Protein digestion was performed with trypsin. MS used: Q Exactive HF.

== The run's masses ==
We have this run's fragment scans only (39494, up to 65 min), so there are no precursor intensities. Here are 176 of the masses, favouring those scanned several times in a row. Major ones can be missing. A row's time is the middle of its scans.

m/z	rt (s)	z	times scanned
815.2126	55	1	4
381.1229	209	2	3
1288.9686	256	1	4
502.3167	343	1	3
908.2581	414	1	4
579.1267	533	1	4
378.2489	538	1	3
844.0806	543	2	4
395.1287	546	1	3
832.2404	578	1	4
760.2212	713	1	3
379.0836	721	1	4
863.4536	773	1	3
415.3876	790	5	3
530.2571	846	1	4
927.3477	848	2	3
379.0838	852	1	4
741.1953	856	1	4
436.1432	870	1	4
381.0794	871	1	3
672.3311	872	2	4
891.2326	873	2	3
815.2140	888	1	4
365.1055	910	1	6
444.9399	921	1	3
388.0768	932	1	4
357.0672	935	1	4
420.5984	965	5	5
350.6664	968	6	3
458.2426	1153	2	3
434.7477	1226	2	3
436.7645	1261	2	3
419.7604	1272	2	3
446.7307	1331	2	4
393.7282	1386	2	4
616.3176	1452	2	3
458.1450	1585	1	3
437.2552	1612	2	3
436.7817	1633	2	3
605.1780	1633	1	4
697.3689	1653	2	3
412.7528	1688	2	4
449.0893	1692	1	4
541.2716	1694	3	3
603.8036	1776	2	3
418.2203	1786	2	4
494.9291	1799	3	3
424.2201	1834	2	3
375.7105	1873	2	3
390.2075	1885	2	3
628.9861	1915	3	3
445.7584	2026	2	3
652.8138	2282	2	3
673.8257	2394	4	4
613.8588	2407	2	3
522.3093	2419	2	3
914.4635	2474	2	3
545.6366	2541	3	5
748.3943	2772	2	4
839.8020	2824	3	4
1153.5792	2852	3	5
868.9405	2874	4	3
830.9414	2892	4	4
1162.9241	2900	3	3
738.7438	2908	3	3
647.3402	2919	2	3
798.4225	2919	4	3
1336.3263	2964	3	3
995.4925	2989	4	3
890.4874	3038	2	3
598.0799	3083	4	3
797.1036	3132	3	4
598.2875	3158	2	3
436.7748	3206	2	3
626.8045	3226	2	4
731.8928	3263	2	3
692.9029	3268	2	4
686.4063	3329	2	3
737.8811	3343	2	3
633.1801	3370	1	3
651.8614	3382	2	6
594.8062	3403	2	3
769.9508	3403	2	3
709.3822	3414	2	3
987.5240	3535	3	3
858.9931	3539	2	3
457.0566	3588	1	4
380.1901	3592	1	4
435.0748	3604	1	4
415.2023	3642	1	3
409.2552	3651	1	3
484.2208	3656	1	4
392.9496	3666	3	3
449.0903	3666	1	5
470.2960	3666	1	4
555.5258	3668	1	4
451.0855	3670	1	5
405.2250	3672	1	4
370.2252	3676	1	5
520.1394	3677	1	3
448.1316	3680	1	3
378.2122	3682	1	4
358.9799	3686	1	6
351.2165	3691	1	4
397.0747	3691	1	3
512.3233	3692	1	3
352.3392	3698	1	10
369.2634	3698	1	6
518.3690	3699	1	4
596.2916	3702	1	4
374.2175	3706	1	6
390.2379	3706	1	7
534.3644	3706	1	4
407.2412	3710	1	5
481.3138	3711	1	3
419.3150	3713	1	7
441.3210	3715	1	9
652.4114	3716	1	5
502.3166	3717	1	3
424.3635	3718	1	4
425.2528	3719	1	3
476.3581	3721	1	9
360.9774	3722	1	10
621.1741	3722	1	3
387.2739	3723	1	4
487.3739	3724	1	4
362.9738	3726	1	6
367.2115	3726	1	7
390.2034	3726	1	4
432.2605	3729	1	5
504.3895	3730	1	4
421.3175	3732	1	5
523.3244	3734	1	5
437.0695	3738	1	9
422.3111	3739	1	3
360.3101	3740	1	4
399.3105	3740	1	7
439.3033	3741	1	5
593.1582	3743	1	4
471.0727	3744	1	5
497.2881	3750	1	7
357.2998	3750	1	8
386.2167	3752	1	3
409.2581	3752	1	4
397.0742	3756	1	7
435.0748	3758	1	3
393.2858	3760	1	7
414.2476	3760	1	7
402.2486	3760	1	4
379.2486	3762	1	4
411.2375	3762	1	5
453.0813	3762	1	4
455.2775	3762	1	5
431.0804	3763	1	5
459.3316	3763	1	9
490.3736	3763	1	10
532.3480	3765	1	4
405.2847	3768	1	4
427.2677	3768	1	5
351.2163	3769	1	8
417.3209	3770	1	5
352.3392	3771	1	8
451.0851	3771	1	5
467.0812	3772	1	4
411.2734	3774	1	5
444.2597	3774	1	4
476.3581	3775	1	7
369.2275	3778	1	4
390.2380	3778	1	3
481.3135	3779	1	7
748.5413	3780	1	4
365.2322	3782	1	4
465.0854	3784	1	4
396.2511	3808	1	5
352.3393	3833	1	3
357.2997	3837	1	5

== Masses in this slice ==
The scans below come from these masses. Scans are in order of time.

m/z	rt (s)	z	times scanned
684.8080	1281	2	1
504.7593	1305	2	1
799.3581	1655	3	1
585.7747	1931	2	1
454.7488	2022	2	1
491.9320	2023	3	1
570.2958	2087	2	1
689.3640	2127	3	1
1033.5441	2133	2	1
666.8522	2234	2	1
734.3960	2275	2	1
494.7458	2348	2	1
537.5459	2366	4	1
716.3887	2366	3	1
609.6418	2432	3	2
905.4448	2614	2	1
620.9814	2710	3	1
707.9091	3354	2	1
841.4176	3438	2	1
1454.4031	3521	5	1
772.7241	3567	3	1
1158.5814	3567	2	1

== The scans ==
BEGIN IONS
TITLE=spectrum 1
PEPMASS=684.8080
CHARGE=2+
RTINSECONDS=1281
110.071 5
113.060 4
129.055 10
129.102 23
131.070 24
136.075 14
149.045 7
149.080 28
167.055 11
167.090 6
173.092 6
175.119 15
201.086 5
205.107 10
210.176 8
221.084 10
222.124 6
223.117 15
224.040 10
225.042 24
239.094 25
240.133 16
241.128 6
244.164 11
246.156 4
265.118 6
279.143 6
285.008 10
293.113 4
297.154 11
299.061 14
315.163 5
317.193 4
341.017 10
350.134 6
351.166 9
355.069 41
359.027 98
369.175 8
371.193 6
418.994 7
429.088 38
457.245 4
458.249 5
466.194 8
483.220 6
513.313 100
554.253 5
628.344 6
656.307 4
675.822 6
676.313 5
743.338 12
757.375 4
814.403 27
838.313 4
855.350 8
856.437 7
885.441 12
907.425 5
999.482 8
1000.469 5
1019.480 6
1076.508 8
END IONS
What each peak is: 175.119 [y1+] | 246.156 [y2+] | 317.193 [y3+] | 656.307 [y6+] | 743.338 [y7+] | 856.437 [y8+] | 1019.480 [y9+] | 1076.508 [y10+] | 293.113 [b2+] | 350.134 [b3+] | 265.118 [a2+] | 110.071 [Imm-H] | 136.075 [Imm-Y]
Sequences that fit:
#1 YEGYLSSHDAAR: 0.45
#2 YEGYISSHDAAR: 0.45

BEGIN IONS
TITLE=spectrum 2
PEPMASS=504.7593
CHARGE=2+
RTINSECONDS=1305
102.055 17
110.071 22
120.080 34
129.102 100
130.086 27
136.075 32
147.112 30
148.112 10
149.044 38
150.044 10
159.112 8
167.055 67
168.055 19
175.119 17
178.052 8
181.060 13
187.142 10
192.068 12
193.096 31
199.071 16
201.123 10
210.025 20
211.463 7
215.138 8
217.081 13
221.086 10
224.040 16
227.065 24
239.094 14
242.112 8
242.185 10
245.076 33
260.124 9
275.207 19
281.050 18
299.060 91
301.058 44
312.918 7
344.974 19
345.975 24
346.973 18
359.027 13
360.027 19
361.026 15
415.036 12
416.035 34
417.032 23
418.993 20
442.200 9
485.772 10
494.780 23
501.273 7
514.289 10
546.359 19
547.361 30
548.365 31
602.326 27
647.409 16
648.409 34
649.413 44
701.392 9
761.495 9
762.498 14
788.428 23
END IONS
What each peak is: 175.119 [y1+] | 501.273 [y4+] | 602.326 [y5+] | 701.392 [y6+] | 788.428 [y7+] | 193.096 [a2+] | 136.075 [Imm-Y]
Sequences that fit:
#1 GYSVTQTPR: 0.90

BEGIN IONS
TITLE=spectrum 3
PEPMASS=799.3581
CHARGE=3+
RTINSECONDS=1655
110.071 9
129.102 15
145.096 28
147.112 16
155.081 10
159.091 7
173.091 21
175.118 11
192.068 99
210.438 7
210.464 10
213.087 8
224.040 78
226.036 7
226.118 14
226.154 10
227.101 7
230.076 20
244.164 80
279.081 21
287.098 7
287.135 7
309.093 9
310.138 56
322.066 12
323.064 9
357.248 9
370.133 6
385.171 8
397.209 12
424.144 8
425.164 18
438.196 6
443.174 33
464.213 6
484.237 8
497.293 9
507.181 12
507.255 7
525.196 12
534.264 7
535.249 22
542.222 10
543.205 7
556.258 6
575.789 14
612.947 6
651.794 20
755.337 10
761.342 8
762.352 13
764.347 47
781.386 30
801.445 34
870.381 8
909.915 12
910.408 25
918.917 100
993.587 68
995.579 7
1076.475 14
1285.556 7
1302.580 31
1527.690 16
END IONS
What each peak is: 147.112 [y1+] | 397.209 [y3+] | 534.264 [y4+] | 762.352 [y6+] | 1076.475 [y8+] | 1302.580 [y10+] | 651.794 [y10++] | 1527.690 [y13+] | 764.347 [y13++] | 870.381 [y15++] | 918.917 [y16++] | 173.091 [b2+] | 287.135 [b3+] | 129.102 [y1-H2O+] | 1285.556 [y10-NH3+] | 755.337 [y13-H2O++] | 909.915 [y16-H2O++] | 910.408 [y16-NH3++] | 155.081 [b2-H2O+] | 542.222 [b6-H2O+] | 543.205 [b6-NH3+] | 145.096 [a2+] | 226.118 [int. PGA] | 287.098 [int. NDG] | 310.138 [int. PPD] | 438.196 [int. PDPGA] | 464.213 [int. PPDPG] | 535.249 [int. PPDPGA] | 110.071 [Imm-H] | 159.091 [Imm-W]
Sequences that fit:
#1 TANDGTPPDPGAPEWQNNHSYK: 0.99

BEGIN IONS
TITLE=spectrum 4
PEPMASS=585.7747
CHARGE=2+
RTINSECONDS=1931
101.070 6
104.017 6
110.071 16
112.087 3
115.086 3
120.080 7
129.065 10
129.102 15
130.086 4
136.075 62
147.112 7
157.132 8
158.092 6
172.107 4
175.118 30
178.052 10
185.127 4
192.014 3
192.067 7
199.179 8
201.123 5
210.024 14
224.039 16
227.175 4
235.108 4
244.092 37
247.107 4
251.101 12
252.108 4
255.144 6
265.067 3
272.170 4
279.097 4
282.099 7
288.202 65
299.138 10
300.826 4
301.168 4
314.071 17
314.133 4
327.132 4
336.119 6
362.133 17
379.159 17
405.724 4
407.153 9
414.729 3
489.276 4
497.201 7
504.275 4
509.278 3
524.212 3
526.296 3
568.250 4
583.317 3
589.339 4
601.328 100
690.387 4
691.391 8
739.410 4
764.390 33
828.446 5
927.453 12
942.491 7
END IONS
What each peak is: 175.118 [y1+] | 288.202 [y2+] | 504.275 [y4+] | 601.328 [y5+] | 301.168 [y5++] | 764.390 [y6+] | 927.453 [y7+] | 129.065 [b2+] | 244.092 [b3+] | 407.153 [b4+] | 158.092 [y1-NH3+] | 583.317 [y5-H2O+] | 101.070 [a2+] | 379.159 [a4+] | 251.101 [int. DY-CO] | 279.097 [int. DY] | 299.138 [int. YY-CO] | 314.133 [int. PTD] | 327.132 [int. YY] | 336.119 [int. GDY] | 112.087 [Imm-R-NH3] | 136.075 [Imm-Y]
Sequences that fit:
#1 AGDYYPTDLR: 0.99

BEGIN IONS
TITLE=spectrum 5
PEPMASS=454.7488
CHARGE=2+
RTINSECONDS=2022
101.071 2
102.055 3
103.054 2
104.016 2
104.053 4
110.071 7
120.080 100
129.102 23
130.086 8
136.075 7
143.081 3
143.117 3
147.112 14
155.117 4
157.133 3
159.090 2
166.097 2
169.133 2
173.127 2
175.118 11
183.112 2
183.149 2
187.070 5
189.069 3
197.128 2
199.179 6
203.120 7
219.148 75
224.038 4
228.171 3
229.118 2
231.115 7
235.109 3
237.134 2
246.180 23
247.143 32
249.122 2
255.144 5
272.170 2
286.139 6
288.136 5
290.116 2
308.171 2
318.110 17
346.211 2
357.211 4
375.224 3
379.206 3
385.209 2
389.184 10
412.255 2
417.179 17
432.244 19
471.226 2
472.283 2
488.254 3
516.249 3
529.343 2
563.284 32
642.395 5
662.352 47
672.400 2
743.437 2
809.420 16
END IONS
What each peak is: 147.112 [y1+] | 246.180 [y2+] | 375.224 [y3+] | 432.244 [y4+] | 563.284 [y5+] | 662.352 [y6+] | 809.420 [y7+] | 247.143 [b2+] | 346.211 [b3+] | 129.102 [y1-H2O+] | 130.086 [y1-NH3+] | 228.171 [y2-H2O+] | 357.211 [y3-H2O+] | 219.148 [a2+] | 187.070 [int. GE] | 189.069 [int. MG] | 203.120 [int. VM-CO] | 229.118 [int. EV] | 231.115 [int. VM] | 286.139 [int. GEV] | 288.136 [int. VMG] | 318.110 [int. MGE] | 417.179 [int. VMGE] | 102.055 [Imm-E] | 104.053 [Imm-M] | 120.080 [Imm-F]
Sequences that fit:
#1 VFVMGEVK: 0.99

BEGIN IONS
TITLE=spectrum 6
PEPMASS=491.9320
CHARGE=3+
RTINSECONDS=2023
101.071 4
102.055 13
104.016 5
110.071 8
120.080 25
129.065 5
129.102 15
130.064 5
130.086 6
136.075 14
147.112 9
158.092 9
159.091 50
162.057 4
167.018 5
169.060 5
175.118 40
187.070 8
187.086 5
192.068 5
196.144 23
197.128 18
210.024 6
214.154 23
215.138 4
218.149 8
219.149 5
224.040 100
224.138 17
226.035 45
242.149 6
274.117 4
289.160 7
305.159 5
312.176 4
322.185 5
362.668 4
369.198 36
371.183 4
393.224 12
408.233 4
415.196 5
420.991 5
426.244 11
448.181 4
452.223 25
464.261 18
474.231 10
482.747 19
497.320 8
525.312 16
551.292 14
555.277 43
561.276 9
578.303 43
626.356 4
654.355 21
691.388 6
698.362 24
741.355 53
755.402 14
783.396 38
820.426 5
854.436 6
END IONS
What each peak is: 175.118 [y1+] | 322.185 [y2+] | 393.224 [y3+] | 464.261 [y4+] | 578.303 [y5+] | 691.388 [y6+] | 820.426 [y7+] | 426.244 [b4+] | 525.312 [b5+] | 654.355 [b6+] | 783.396 [b7+] | 158.092 [y1-NH3+] | 305.159 [y2-NH3+] | 561.276 [y5-NH3+] | 408.233 [b4-H2O+] | 497.320 [a5+] | 626.356 [a6+] | 755.402 [a7+] | 102.055 [Imm-E] | 120.080 [Imm-F]
Sequences that fit:
#1 RPATVEEINAAFR: 0.99

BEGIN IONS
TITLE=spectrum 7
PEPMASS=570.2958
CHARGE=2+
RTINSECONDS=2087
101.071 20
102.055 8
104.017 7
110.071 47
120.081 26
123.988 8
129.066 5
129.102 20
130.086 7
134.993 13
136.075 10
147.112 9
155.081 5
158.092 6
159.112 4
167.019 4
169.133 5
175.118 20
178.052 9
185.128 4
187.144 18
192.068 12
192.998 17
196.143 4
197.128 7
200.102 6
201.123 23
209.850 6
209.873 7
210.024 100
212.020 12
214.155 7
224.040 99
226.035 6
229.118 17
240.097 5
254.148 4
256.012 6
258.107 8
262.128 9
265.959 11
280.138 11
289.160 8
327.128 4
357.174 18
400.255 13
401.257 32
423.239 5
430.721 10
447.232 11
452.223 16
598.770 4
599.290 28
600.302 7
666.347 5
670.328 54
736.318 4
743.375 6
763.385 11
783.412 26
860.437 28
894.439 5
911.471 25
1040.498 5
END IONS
What each peak is: 175.118 [y1+] | 289.160 [y3+] | 452.223 [y4+] | 599.290 [y5+] | 670.328 [y6+] | 783.412 [y7+] | 911.471 [y8+] | 229.118 [b2+] | 357.174 [b3+] | 158.092 [y1-NH3+] | 894.439 [y8-NH3+] | 201.123 [a2+] | 101.071 [Imm-Q] | 102.055 [Imm-E] | 120.081 [Imm-F] | 136.075 [Imm-Y]
Sequences that fit:
#1 VEQIAFYGGR: 0.99

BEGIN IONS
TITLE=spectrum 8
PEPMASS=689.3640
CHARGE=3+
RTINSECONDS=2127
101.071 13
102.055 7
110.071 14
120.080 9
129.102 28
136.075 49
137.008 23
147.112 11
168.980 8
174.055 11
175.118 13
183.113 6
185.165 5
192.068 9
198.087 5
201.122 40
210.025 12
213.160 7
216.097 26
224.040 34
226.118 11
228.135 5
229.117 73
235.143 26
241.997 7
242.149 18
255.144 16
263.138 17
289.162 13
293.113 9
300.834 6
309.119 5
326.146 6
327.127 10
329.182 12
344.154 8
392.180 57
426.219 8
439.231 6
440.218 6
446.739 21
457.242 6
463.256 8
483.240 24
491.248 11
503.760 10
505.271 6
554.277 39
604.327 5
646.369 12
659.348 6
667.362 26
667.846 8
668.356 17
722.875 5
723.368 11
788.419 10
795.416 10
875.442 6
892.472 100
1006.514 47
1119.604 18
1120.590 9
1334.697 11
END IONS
What each peak is: 175.118 [y1+] | 289.162 [y3+] | 426.219 [y4+] | 483.240 [y5+] | 554.277 [y6+] | 667.362 [y7+] | 795.416 [y8+] | 892.472 [y9+] | 446.739 [y9++] | 1006.514 [y10+] | 503.760 [y10++] | 1119.604 [y11+] | 1334.697 [y13+] | 667.846 [y13++] | 788.419 [y15++] | 229.117 [b2+] | 392.180 [b3+] | 491.248 [b4+] | 604.327 [b5+] | 875.442 [y9-NH3+] | 722.875 [y14-H2O++] | 723.368 [y14-NH3++] | 201.122 [a2+] | 463.256 [a4+] | 185.165 [int. VL-CO] | 198.087 [int. QS-H2O] | 213.160 [int. VL] | 216.097 [int. QS] | 226.118 [int. PQ] | 228.135 [int. IN] | 235.143 [int. YV-CO] | 242.149 [int. LQ] | 263.138 [int. YV] | 293.113 [int. EY] | 326.146 [int. QSQ-H2O] | 329.182 [int. LQS] | 344.154 [int. QSQ] | 457.242 [int. LQSQ] | 101.071 [Imm-Q] | 102.055 [Imm-E] | 110.071 [Imm-H] | 136.075 [Imm-Y]
Sequences that fit:
#1 VEYVLQSQINPQLAGHGGR: 0.99

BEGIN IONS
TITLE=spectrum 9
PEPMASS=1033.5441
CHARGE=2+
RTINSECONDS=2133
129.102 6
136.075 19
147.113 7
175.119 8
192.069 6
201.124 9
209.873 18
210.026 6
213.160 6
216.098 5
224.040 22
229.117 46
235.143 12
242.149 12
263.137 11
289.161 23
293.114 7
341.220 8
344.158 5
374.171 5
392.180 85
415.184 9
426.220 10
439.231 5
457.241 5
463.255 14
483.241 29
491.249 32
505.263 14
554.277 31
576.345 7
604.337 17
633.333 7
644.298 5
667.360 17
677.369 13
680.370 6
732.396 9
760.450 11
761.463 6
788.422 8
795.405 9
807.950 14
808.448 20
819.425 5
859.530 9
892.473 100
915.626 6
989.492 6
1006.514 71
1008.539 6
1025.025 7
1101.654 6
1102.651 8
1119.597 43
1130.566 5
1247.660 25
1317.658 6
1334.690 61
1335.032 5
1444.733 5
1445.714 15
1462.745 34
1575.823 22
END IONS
The same neutral mass as scan 8, at another charge and at about the same time. Recurring here: that scan's y5+, y6+, y7+, y9+, y10+, y11+, y13+ and y15++.
What each peak is: 175.119 [y1+] | 289.161 [y3+] | 426.220 [y4+] | 483.241 [y5+] | 554.277 [y6+] | 667.360 [y7+] | 892.473 [y9+] | 1006.514 [y10+] | 1119.597 [y11+] | 1247.660 [y12+] | 1334.690 [y13+] | 1462.745 [y14+] | 1575.823 [y15+] | 788.422 [y15++] | 229.117 [b2+] | 392.180 [b3+] | 491.249 [b4+] | 604.337 [b5+] | 732.396 [b6+] | 819.425 [b7+] | 989.492 [y10-NH3+] | 1317.658 [y13-NH3+] | 1444.733 [y14-H2O+] | 1445.714 [y14-NH3+] | 374.171 [b3-H2O+] | 201.124 [a2+] | 463.255 [a4+] | 1025.025 [p-NH3++] | 213.160 [int. VL] | 216.098 [int. QS] | 235.143 [int. YV-CO] | 242.149 [int. LQ] | 263.137 [int. YV] | 293.114 [int. EY] | 341.220 [int. VLQ] | 344.158 [int. QSQ] | 457.241 [int. LQSQ] | 505.263 [int. EYVL] | 136.075 [Imm-Y]
Sequences that fit:
#1 VEYVLQSQINPQLAGHGGR: 0.99

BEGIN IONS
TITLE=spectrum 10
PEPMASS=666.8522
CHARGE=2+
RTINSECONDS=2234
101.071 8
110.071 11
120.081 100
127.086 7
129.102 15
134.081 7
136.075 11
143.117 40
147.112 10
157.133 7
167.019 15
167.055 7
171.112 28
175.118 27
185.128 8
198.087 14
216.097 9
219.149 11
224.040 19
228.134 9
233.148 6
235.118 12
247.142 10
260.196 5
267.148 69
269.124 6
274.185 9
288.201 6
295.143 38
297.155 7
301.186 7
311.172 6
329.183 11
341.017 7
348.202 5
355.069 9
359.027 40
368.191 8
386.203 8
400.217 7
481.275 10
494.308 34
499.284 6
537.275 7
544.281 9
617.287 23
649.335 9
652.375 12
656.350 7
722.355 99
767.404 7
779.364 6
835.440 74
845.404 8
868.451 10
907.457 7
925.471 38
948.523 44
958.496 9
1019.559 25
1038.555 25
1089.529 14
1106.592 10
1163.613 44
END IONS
What each peak is: 147.112 [y1+] | 260.196 [y2+] | 494.308 [y4+] | 652.375 [y6+] | 767.404 [y7+] | 868.451 [y8+] | 925.471 [y9+] | 1038.555 [y10+] | 295.143 [b2+] | 129.102 [y1-H2O+] | 907.457 [y9-H2O+] | 267.148 [a2+] | 348.202 [int. PHL] | 110.071 [Imm-H] | 120.081 [Imm-F]
Sequences that fit:
#1 FFLGTDSAPHLK: 0.99

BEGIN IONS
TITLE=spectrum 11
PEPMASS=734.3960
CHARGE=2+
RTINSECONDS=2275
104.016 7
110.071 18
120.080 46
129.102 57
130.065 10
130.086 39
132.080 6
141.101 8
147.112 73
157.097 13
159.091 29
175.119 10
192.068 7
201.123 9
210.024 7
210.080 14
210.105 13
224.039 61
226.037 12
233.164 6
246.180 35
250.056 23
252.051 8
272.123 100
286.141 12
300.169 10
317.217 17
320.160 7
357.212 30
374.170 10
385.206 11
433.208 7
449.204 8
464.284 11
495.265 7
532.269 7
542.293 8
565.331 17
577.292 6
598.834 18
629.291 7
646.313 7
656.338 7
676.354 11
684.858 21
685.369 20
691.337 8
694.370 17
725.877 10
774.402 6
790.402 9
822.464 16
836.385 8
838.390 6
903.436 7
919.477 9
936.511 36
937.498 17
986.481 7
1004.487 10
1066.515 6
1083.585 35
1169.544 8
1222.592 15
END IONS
What each peak is: 147.112 [y1+] | 246.180 [y2+] | 317.217 [y3+] | 464.284 [y4+] | 565.331 [y5+] | 694.370 [y6+] | 822.464 [y7+] | 936.511 [y8+] | 1083.585 [y9+] | 542.293 [y9++] | 598.834 [y10++] | 684.858 [y12++] | 157.097 [b2+] | 272.123 [b3+] | 385.206 [b4+] | 532.269 [b5+] | 646.313 [b6+] | 774.402 [b7+] | 1222.592 [b11+] | 130.086 [y1-NH3+] | 676.354 [y6-H2O+] | 919.477 [y8-NH3+] | 629.291 [b6-NH3+] | 986.481 [b9-H2O+] | 129.102 [a2+] | 357.212 [a4+] | 725.877 [p-NH3++] | 320.160 [int. TFA] | 433.208 [int. GDLF] | 449.204 [int. ETFA] | 120.080 [Imm-F]
Sequences that fit:
#1 VGDLFNKETFAVK: 0.99

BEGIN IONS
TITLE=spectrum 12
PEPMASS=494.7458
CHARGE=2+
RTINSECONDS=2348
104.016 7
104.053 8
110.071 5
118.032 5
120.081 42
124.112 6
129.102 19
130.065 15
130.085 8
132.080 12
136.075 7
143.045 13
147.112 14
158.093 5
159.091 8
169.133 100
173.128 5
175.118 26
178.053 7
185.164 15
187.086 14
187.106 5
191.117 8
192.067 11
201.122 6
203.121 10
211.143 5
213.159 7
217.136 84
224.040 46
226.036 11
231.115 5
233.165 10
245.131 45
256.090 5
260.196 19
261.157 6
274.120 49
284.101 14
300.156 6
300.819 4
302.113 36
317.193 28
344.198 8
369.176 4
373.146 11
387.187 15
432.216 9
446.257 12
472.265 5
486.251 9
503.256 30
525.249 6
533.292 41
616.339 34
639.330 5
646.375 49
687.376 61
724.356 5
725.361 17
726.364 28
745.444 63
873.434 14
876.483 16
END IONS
What each peak is: 175.118 [y1+] | 317.193 [y3+] | 432.216 [y4+] | 503.256 [y5+] | 616.339 [y6+] | 687.376 [y7+] | 302.113 [b2+] | 373.146 [b3+] | 158.093 [y1-NH3+] | 300.156 [y6-NH3++] | 284.101 [b2-H2O+] | 274.120 [a2+] | 159.091 [Imm-W]
Sequences that fit:
#1 DWALADAAR: 0.99

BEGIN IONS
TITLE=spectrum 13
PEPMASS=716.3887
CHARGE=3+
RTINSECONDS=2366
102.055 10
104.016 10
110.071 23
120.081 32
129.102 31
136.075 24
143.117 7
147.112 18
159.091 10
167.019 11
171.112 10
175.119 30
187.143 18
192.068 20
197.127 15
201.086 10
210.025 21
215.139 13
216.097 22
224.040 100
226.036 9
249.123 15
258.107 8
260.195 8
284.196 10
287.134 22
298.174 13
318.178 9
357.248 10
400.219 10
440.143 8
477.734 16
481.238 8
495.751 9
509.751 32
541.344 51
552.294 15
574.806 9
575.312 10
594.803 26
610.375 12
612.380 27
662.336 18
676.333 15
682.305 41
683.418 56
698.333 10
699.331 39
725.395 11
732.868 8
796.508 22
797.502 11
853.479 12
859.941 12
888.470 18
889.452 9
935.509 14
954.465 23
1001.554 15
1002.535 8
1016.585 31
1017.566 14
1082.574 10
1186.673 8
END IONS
What each peak is: 175.119 [y1+] | 541.344 [y5+] | 612.380 [y6+] | 683.418 [y7+] | 796.508 [y8+] | 1016.585 [y10+] | 215.139 [b2+] | 481.238 [b8++] | 509.751 [b9++] | 594.803 [b11++] | 676.333 [b12++] | 197.127 [b2-H2O+] | 298.174 [b3-H2O+] | 187.143 [a2+] | 102.055 [Imm-E] | 110.071 [Imm-H] | 136.075 [Imm-Y]
Sequences that fit:
#1 LTTLHEEHGIGYLAAPVLGR: 0.99

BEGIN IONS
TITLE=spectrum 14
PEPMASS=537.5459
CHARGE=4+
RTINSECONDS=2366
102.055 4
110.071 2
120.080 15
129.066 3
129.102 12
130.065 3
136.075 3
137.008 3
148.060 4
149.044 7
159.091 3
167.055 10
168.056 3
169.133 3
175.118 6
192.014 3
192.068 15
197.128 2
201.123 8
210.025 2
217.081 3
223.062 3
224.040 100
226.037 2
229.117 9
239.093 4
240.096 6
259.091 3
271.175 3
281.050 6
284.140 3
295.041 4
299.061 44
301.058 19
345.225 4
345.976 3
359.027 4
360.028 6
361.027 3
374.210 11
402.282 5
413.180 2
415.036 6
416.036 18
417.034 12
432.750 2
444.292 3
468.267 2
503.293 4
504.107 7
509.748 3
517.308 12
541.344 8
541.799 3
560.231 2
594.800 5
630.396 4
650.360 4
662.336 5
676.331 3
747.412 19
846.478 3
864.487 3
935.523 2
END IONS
The same neutral mass as scan 13, in a different charge state and at about the same time. Shared peaks include scan 13's b9++, b11++, b12++, y1+ and y5+.
What each peak is: 175.118 [y1+] | 345.225 [y3+] | 444.292 [y4+] | 541.344 [y5+] | 271.175 [y5++] | 509.748 [b9++] | 594.800 [b11++] | 676.331 [b12++] | 197.128 [b2-H2O+] | 102.055 [Imm-E] | 110.071 [Imm-H] | 136.075 [Imm-Y]
Sequences that fit:
#1 LTTLHEEHGIGYLAAPVLGR: 0.90

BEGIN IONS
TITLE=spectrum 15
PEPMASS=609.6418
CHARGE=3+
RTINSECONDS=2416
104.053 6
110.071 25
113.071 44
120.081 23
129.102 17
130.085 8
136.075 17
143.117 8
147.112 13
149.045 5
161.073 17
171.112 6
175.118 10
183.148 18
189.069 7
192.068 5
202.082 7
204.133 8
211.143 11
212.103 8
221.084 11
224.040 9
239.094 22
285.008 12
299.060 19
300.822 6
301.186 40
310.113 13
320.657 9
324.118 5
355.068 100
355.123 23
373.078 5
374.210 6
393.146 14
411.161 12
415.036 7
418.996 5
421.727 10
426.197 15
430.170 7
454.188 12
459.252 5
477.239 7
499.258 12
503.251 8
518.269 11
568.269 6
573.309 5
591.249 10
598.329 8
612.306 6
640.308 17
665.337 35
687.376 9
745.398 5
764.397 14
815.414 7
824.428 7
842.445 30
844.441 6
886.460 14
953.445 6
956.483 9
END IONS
What each peak is: 147.112 [y1+] | 204.133 [y2+] | 301.186 [y3+] | 459.252 [y5+] | 815.414 [y8+] | 886.460 [y9+] | 189.069 [b2+] | 129.102 [y1-H2O+] | 130.085 [y1-NH3+] | 161.073 [a2+] | 430.170 [int. YEH] | 503.251 [int. PLYE] | 640.308 [int. PLYEH] | 104.053 [Imm-M] | 110.071 [Imm-H] | 136.075 [Imm-Y]
Sequences that fit:
#1 GMPLYEHIAELNGTPGK: 0.99

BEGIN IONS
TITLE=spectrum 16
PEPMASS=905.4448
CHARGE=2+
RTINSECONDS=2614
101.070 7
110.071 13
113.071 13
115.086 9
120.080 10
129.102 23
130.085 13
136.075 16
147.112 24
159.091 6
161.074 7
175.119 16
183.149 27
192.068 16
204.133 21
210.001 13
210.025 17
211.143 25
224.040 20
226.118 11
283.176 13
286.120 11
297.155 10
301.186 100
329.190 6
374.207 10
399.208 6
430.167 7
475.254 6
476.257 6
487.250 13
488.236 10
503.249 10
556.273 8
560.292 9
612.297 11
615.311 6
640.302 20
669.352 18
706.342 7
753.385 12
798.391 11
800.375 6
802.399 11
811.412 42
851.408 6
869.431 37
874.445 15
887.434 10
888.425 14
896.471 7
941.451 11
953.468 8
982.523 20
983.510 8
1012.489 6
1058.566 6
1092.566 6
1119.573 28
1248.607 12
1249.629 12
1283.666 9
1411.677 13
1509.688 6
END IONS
Compared with scan 15, the neutral mass is about 17.03 Da lighter. Shared peaks include scan 15's y1+, y2+ and y3+. Moved by the same mass: scan 15's y8+ to 798.391, y9+ to 869.431.
What each peak is: 147.112 [y1+] | 204.133 [y2+] | 301.186 [y3+] | 556.273 [y6+] | 669.352 [y7+] | 798.391 [y8+] | 869.431 [y9+] | 982.523 [y10+] | 1119.573 [y11+] | 560.292 [y11++] | 1248.607 [y12+] | 1411.677 [y13+] | 706.342 [y13++] | 811.412 [y15++] | 286.120 [b3+] | 399.208 [b4+] | 941.451 [b8+] | 1012.489 [b9+] | 1509.688 [b14+] | 129.102 [y1-H2O+] | 130.085 [y1-NH3+] | 283.176 [y3-H2O+] | 802.399 [y15-H2O++] | 161.074 [a2+] | 183.149 [int. PL-CO] | 211.143 [int. PL] | 374.207 [int. PLY] | 430.167 [int. YEH] | 503.249 [int. PLYE] | 640.302 [int. PLYEH] | 753.385 [int. PLYEHI] | 110.071 [Imm-H] | 136.075 [Imm-Y]
Sequences that fit:
#1 GMPLYEHIAELN(-nh3)GTPGK: 0.70

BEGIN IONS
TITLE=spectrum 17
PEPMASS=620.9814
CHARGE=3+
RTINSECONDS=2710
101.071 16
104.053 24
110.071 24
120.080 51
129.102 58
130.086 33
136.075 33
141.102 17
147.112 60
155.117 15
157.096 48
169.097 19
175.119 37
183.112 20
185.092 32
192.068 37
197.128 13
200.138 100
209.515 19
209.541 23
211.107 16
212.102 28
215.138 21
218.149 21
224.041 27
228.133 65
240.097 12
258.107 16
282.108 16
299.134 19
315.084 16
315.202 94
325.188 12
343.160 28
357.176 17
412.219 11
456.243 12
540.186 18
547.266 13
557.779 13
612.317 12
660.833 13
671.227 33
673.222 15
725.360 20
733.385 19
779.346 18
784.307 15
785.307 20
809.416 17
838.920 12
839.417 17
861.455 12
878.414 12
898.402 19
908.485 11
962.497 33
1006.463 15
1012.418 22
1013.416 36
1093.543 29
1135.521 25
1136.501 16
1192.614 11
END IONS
What each peak is: 147.112 [y1+] | 218.149 [y2+] | 315.202 [y3+] | 861.455 [y7+] | 962.497 [y8+] | 1093.543 [y9+] | 1192.614 [y10+] | 660.833 [y11++] | 725.360 [y12++] | 838.920 [y14++] | 185.092 [b2+] | 299.134 [b3+] | 412.219 [b4+] | 129.102 [y1-H2O+] | 130.086 [y1-NH3+] | 200.138 [y2-H2O+] | 282.108 [b3-NH3+] | 157.096 [a2+] | 325.188 [int. PNL] | 357.176 [int. NLE] | 101.071 [Imm-Q] | 104.053 [Imm-M] | 120.080 [Imm-F] | 839.417 [y14++ isotope]
Sequences that fit:
#1 SPNLEQVMTQFRDPAK: 0.99

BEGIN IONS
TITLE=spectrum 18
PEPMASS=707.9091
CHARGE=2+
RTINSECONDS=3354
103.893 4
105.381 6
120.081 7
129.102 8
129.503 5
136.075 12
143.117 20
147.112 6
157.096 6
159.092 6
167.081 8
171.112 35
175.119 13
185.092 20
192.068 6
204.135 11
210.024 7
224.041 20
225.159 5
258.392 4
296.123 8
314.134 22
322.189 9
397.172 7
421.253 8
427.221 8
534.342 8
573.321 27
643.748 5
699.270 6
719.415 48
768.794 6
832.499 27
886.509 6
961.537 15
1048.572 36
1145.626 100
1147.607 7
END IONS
What each peak is: 175.119 [y1+] | 322.189 [y2+] | 421.253 [y3+] | 534.342 [y4+] | 719.415 [y6+] | 832.499 [y7+] | 961.537 [y8+] | 1048.572 [y9+] | 1145.626 [y10+] | 573.321 [y10++] | 171.112 [b2+] | 143.117 [a2+] | 157.096 [int. PS-CO] | 167.081 [int. PS-H2O] | 185.092 [int. PS] | 296.123 [int. PSE-H2O] | 314.134 [int. PSE] | 120.081 [Imm-F]
Sequences that fit:
#1 GLVPSELGQLVFR: 0.99

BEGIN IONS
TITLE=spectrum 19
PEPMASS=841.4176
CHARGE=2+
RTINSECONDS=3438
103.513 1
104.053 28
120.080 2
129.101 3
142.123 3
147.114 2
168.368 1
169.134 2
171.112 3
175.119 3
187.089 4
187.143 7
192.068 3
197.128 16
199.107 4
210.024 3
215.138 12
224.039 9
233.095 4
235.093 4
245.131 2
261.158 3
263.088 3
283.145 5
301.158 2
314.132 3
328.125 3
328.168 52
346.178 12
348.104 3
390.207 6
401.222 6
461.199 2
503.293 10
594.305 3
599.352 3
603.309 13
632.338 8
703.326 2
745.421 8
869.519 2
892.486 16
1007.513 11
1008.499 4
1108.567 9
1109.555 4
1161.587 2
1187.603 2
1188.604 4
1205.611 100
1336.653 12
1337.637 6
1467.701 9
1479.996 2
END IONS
What each peak is: 175.119 [y1+] | 390.207 [y4+] | 503.293 [y5+] | 632.338 [y6+] | 745.421 [y7+] | 892.486 [y8+] | 1007.513 [y9+] | 1108.567 [y10+] | 1205.611 [y11+] | 603.309 [y11++] | 1336.653 [y12+] | 1467.701 [y13+] | 215.138 [b2+] | 346.178 [b3+] | 1187.603 [y11-H2O+] | 594.305 [y11-H2O++] | 197.128 [b2-H2O+] | 328.168 [b3-H2O+] | 187.143 [a2+] | 171.112 [int. LG] | 199.107 [int. PT] | 233.095 [int. TM] | 235.093 [int. MM-CO] | 261.158 [int. FL] | 263.088 [int. MM] | 314.132 [int. PTD] | 461.199 [int. PTDF] | 703.326 [int. PTDFLE] | 104.053 [Imm-M] | 120.080 [Imm-F]
Sequences that fit:
#1 LTMMPTDFLELGASR: 0.99

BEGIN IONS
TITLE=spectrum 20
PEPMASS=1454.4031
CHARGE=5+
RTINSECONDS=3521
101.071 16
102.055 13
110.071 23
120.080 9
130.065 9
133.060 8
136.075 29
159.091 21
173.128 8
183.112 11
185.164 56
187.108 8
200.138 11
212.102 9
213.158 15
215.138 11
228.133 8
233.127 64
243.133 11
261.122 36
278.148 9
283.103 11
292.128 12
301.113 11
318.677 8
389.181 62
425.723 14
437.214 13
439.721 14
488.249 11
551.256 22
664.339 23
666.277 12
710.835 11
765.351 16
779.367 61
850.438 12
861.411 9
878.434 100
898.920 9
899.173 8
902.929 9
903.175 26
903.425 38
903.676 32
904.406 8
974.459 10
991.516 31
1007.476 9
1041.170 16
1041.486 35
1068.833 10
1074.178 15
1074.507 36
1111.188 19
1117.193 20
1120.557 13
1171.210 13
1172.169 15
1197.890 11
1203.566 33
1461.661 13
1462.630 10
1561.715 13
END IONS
What each peak is: none
Sequences that fit: unknown

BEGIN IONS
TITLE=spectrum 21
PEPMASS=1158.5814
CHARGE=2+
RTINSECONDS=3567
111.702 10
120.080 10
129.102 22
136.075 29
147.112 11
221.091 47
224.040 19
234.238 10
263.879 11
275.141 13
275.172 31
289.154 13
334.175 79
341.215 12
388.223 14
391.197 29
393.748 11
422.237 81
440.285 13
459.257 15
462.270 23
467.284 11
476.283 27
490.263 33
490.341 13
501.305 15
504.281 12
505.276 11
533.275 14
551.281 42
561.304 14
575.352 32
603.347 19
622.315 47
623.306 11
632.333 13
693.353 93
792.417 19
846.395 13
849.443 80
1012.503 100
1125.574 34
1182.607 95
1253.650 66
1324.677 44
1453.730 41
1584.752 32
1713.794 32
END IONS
What each peak is: 147.112 [y1+] | 275.172 [y3+] | 422.237 [y4+] | 551.281 [y5+] | 622.315 [y6+] | 693.353 [y7+] | 792.417 [y8+] | 849.443 [y9+] | 1012.503 [y10+] | 1125.574 [y11+] | 1182.607 [y12+] | 1253.650 [y13+] | 1324.677 [y14+] | 1453.730 [y15+] | 1584.752 [y16+] | 1713.794 [y17+] | 221.091 [b2+] | 334.175 [b3+] | 504.281 [b5+] | 603.347 [b6+] | 129.102 [y1-H2O+] | 533.275 [y5-H2O+] | 476.283 [a5+] | 575.352 [a6+] | 341.215 [int. GILG] | 391.197 [int. GIYG] | 120.080 [Imm-F] | 136.075 [Imm-Y]
Sequences that fit:
#1 YGILGVEMEAAGIYGVAAEFGAK: 0.99

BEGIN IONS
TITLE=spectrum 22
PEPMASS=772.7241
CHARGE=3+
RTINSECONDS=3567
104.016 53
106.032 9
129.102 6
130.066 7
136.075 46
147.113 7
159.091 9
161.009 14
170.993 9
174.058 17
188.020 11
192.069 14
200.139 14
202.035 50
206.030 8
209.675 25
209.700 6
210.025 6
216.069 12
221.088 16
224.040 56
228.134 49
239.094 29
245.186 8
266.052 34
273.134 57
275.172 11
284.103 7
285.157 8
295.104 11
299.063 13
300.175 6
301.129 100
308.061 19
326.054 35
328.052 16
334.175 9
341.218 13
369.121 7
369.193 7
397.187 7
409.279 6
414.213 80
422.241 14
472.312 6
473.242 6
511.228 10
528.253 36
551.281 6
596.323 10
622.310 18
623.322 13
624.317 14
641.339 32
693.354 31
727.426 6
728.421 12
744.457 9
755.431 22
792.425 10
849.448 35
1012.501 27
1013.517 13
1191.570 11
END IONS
Same neutral mass as scan 21, in a different charge state and at about the same time. Recurring here: scan 21's y3+, y4+, y5+, y6+, y7+, y8+, y9+ and y10+.
What each peak is: 147.113 [y1+] | 275.172 [y3+] | 422.241 [y4+] | 551.281 [y5+] | 622.310 [y6+] | 693.354 [y7+] | 792.425 [y8+] | 849.448 [y9+] | 1012.501 [y10+] | 221.088 [b2+] | 334.175 [b3+] | 1191.570 [b12+] | 129.102 [y1-H2O+] | 200.139 [y2-H2O+] | 136.075 [Imm-Y]
Sequences that fit:
#1 YGILGVEMEAAGIYGVAAEFGAK: 0.99

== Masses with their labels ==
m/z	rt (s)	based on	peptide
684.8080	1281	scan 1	YEGYLSSHDAAR (I or L uncertain)
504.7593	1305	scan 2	GYSVTQTPR
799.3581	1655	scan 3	TANDGTPPDPGAPEWQNNHSYK
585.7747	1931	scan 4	AGDYYPTDLR
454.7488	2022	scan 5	VFVMGEVK
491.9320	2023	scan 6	RPATVEEINAAFR
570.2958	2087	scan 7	VEQIAFYGGR
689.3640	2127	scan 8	VEYVLQSQINPQLAGHGGR
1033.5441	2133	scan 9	VEYVLQSQINPQLAGHGGR
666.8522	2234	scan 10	FFLGTDSAPHLK
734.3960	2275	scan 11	VGDLFNKETFAVK
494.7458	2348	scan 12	DWALADAAR
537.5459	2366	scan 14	LTTLHEEHGIGYLAAPVLGR
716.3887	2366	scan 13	LTTLHEEHGIGYLAAPVLGR
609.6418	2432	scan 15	GMPLYEHIAELNGTPGK
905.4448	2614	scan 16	GMPLYEHIAELN(-nh3)GTPGK (uncertain)
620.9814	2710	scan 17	SPNLEQVMTQFRDPAK
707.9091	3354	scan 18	GLVPSELGQLVFR
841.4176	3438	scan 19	LTMMPTDFLELGASR
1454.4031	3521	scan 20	no label
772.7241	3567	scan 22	YGILGVEMEAAGIYGVAAEFGAK
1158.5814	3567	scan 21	YGILGVEMEAAGIYGVAAEFGAK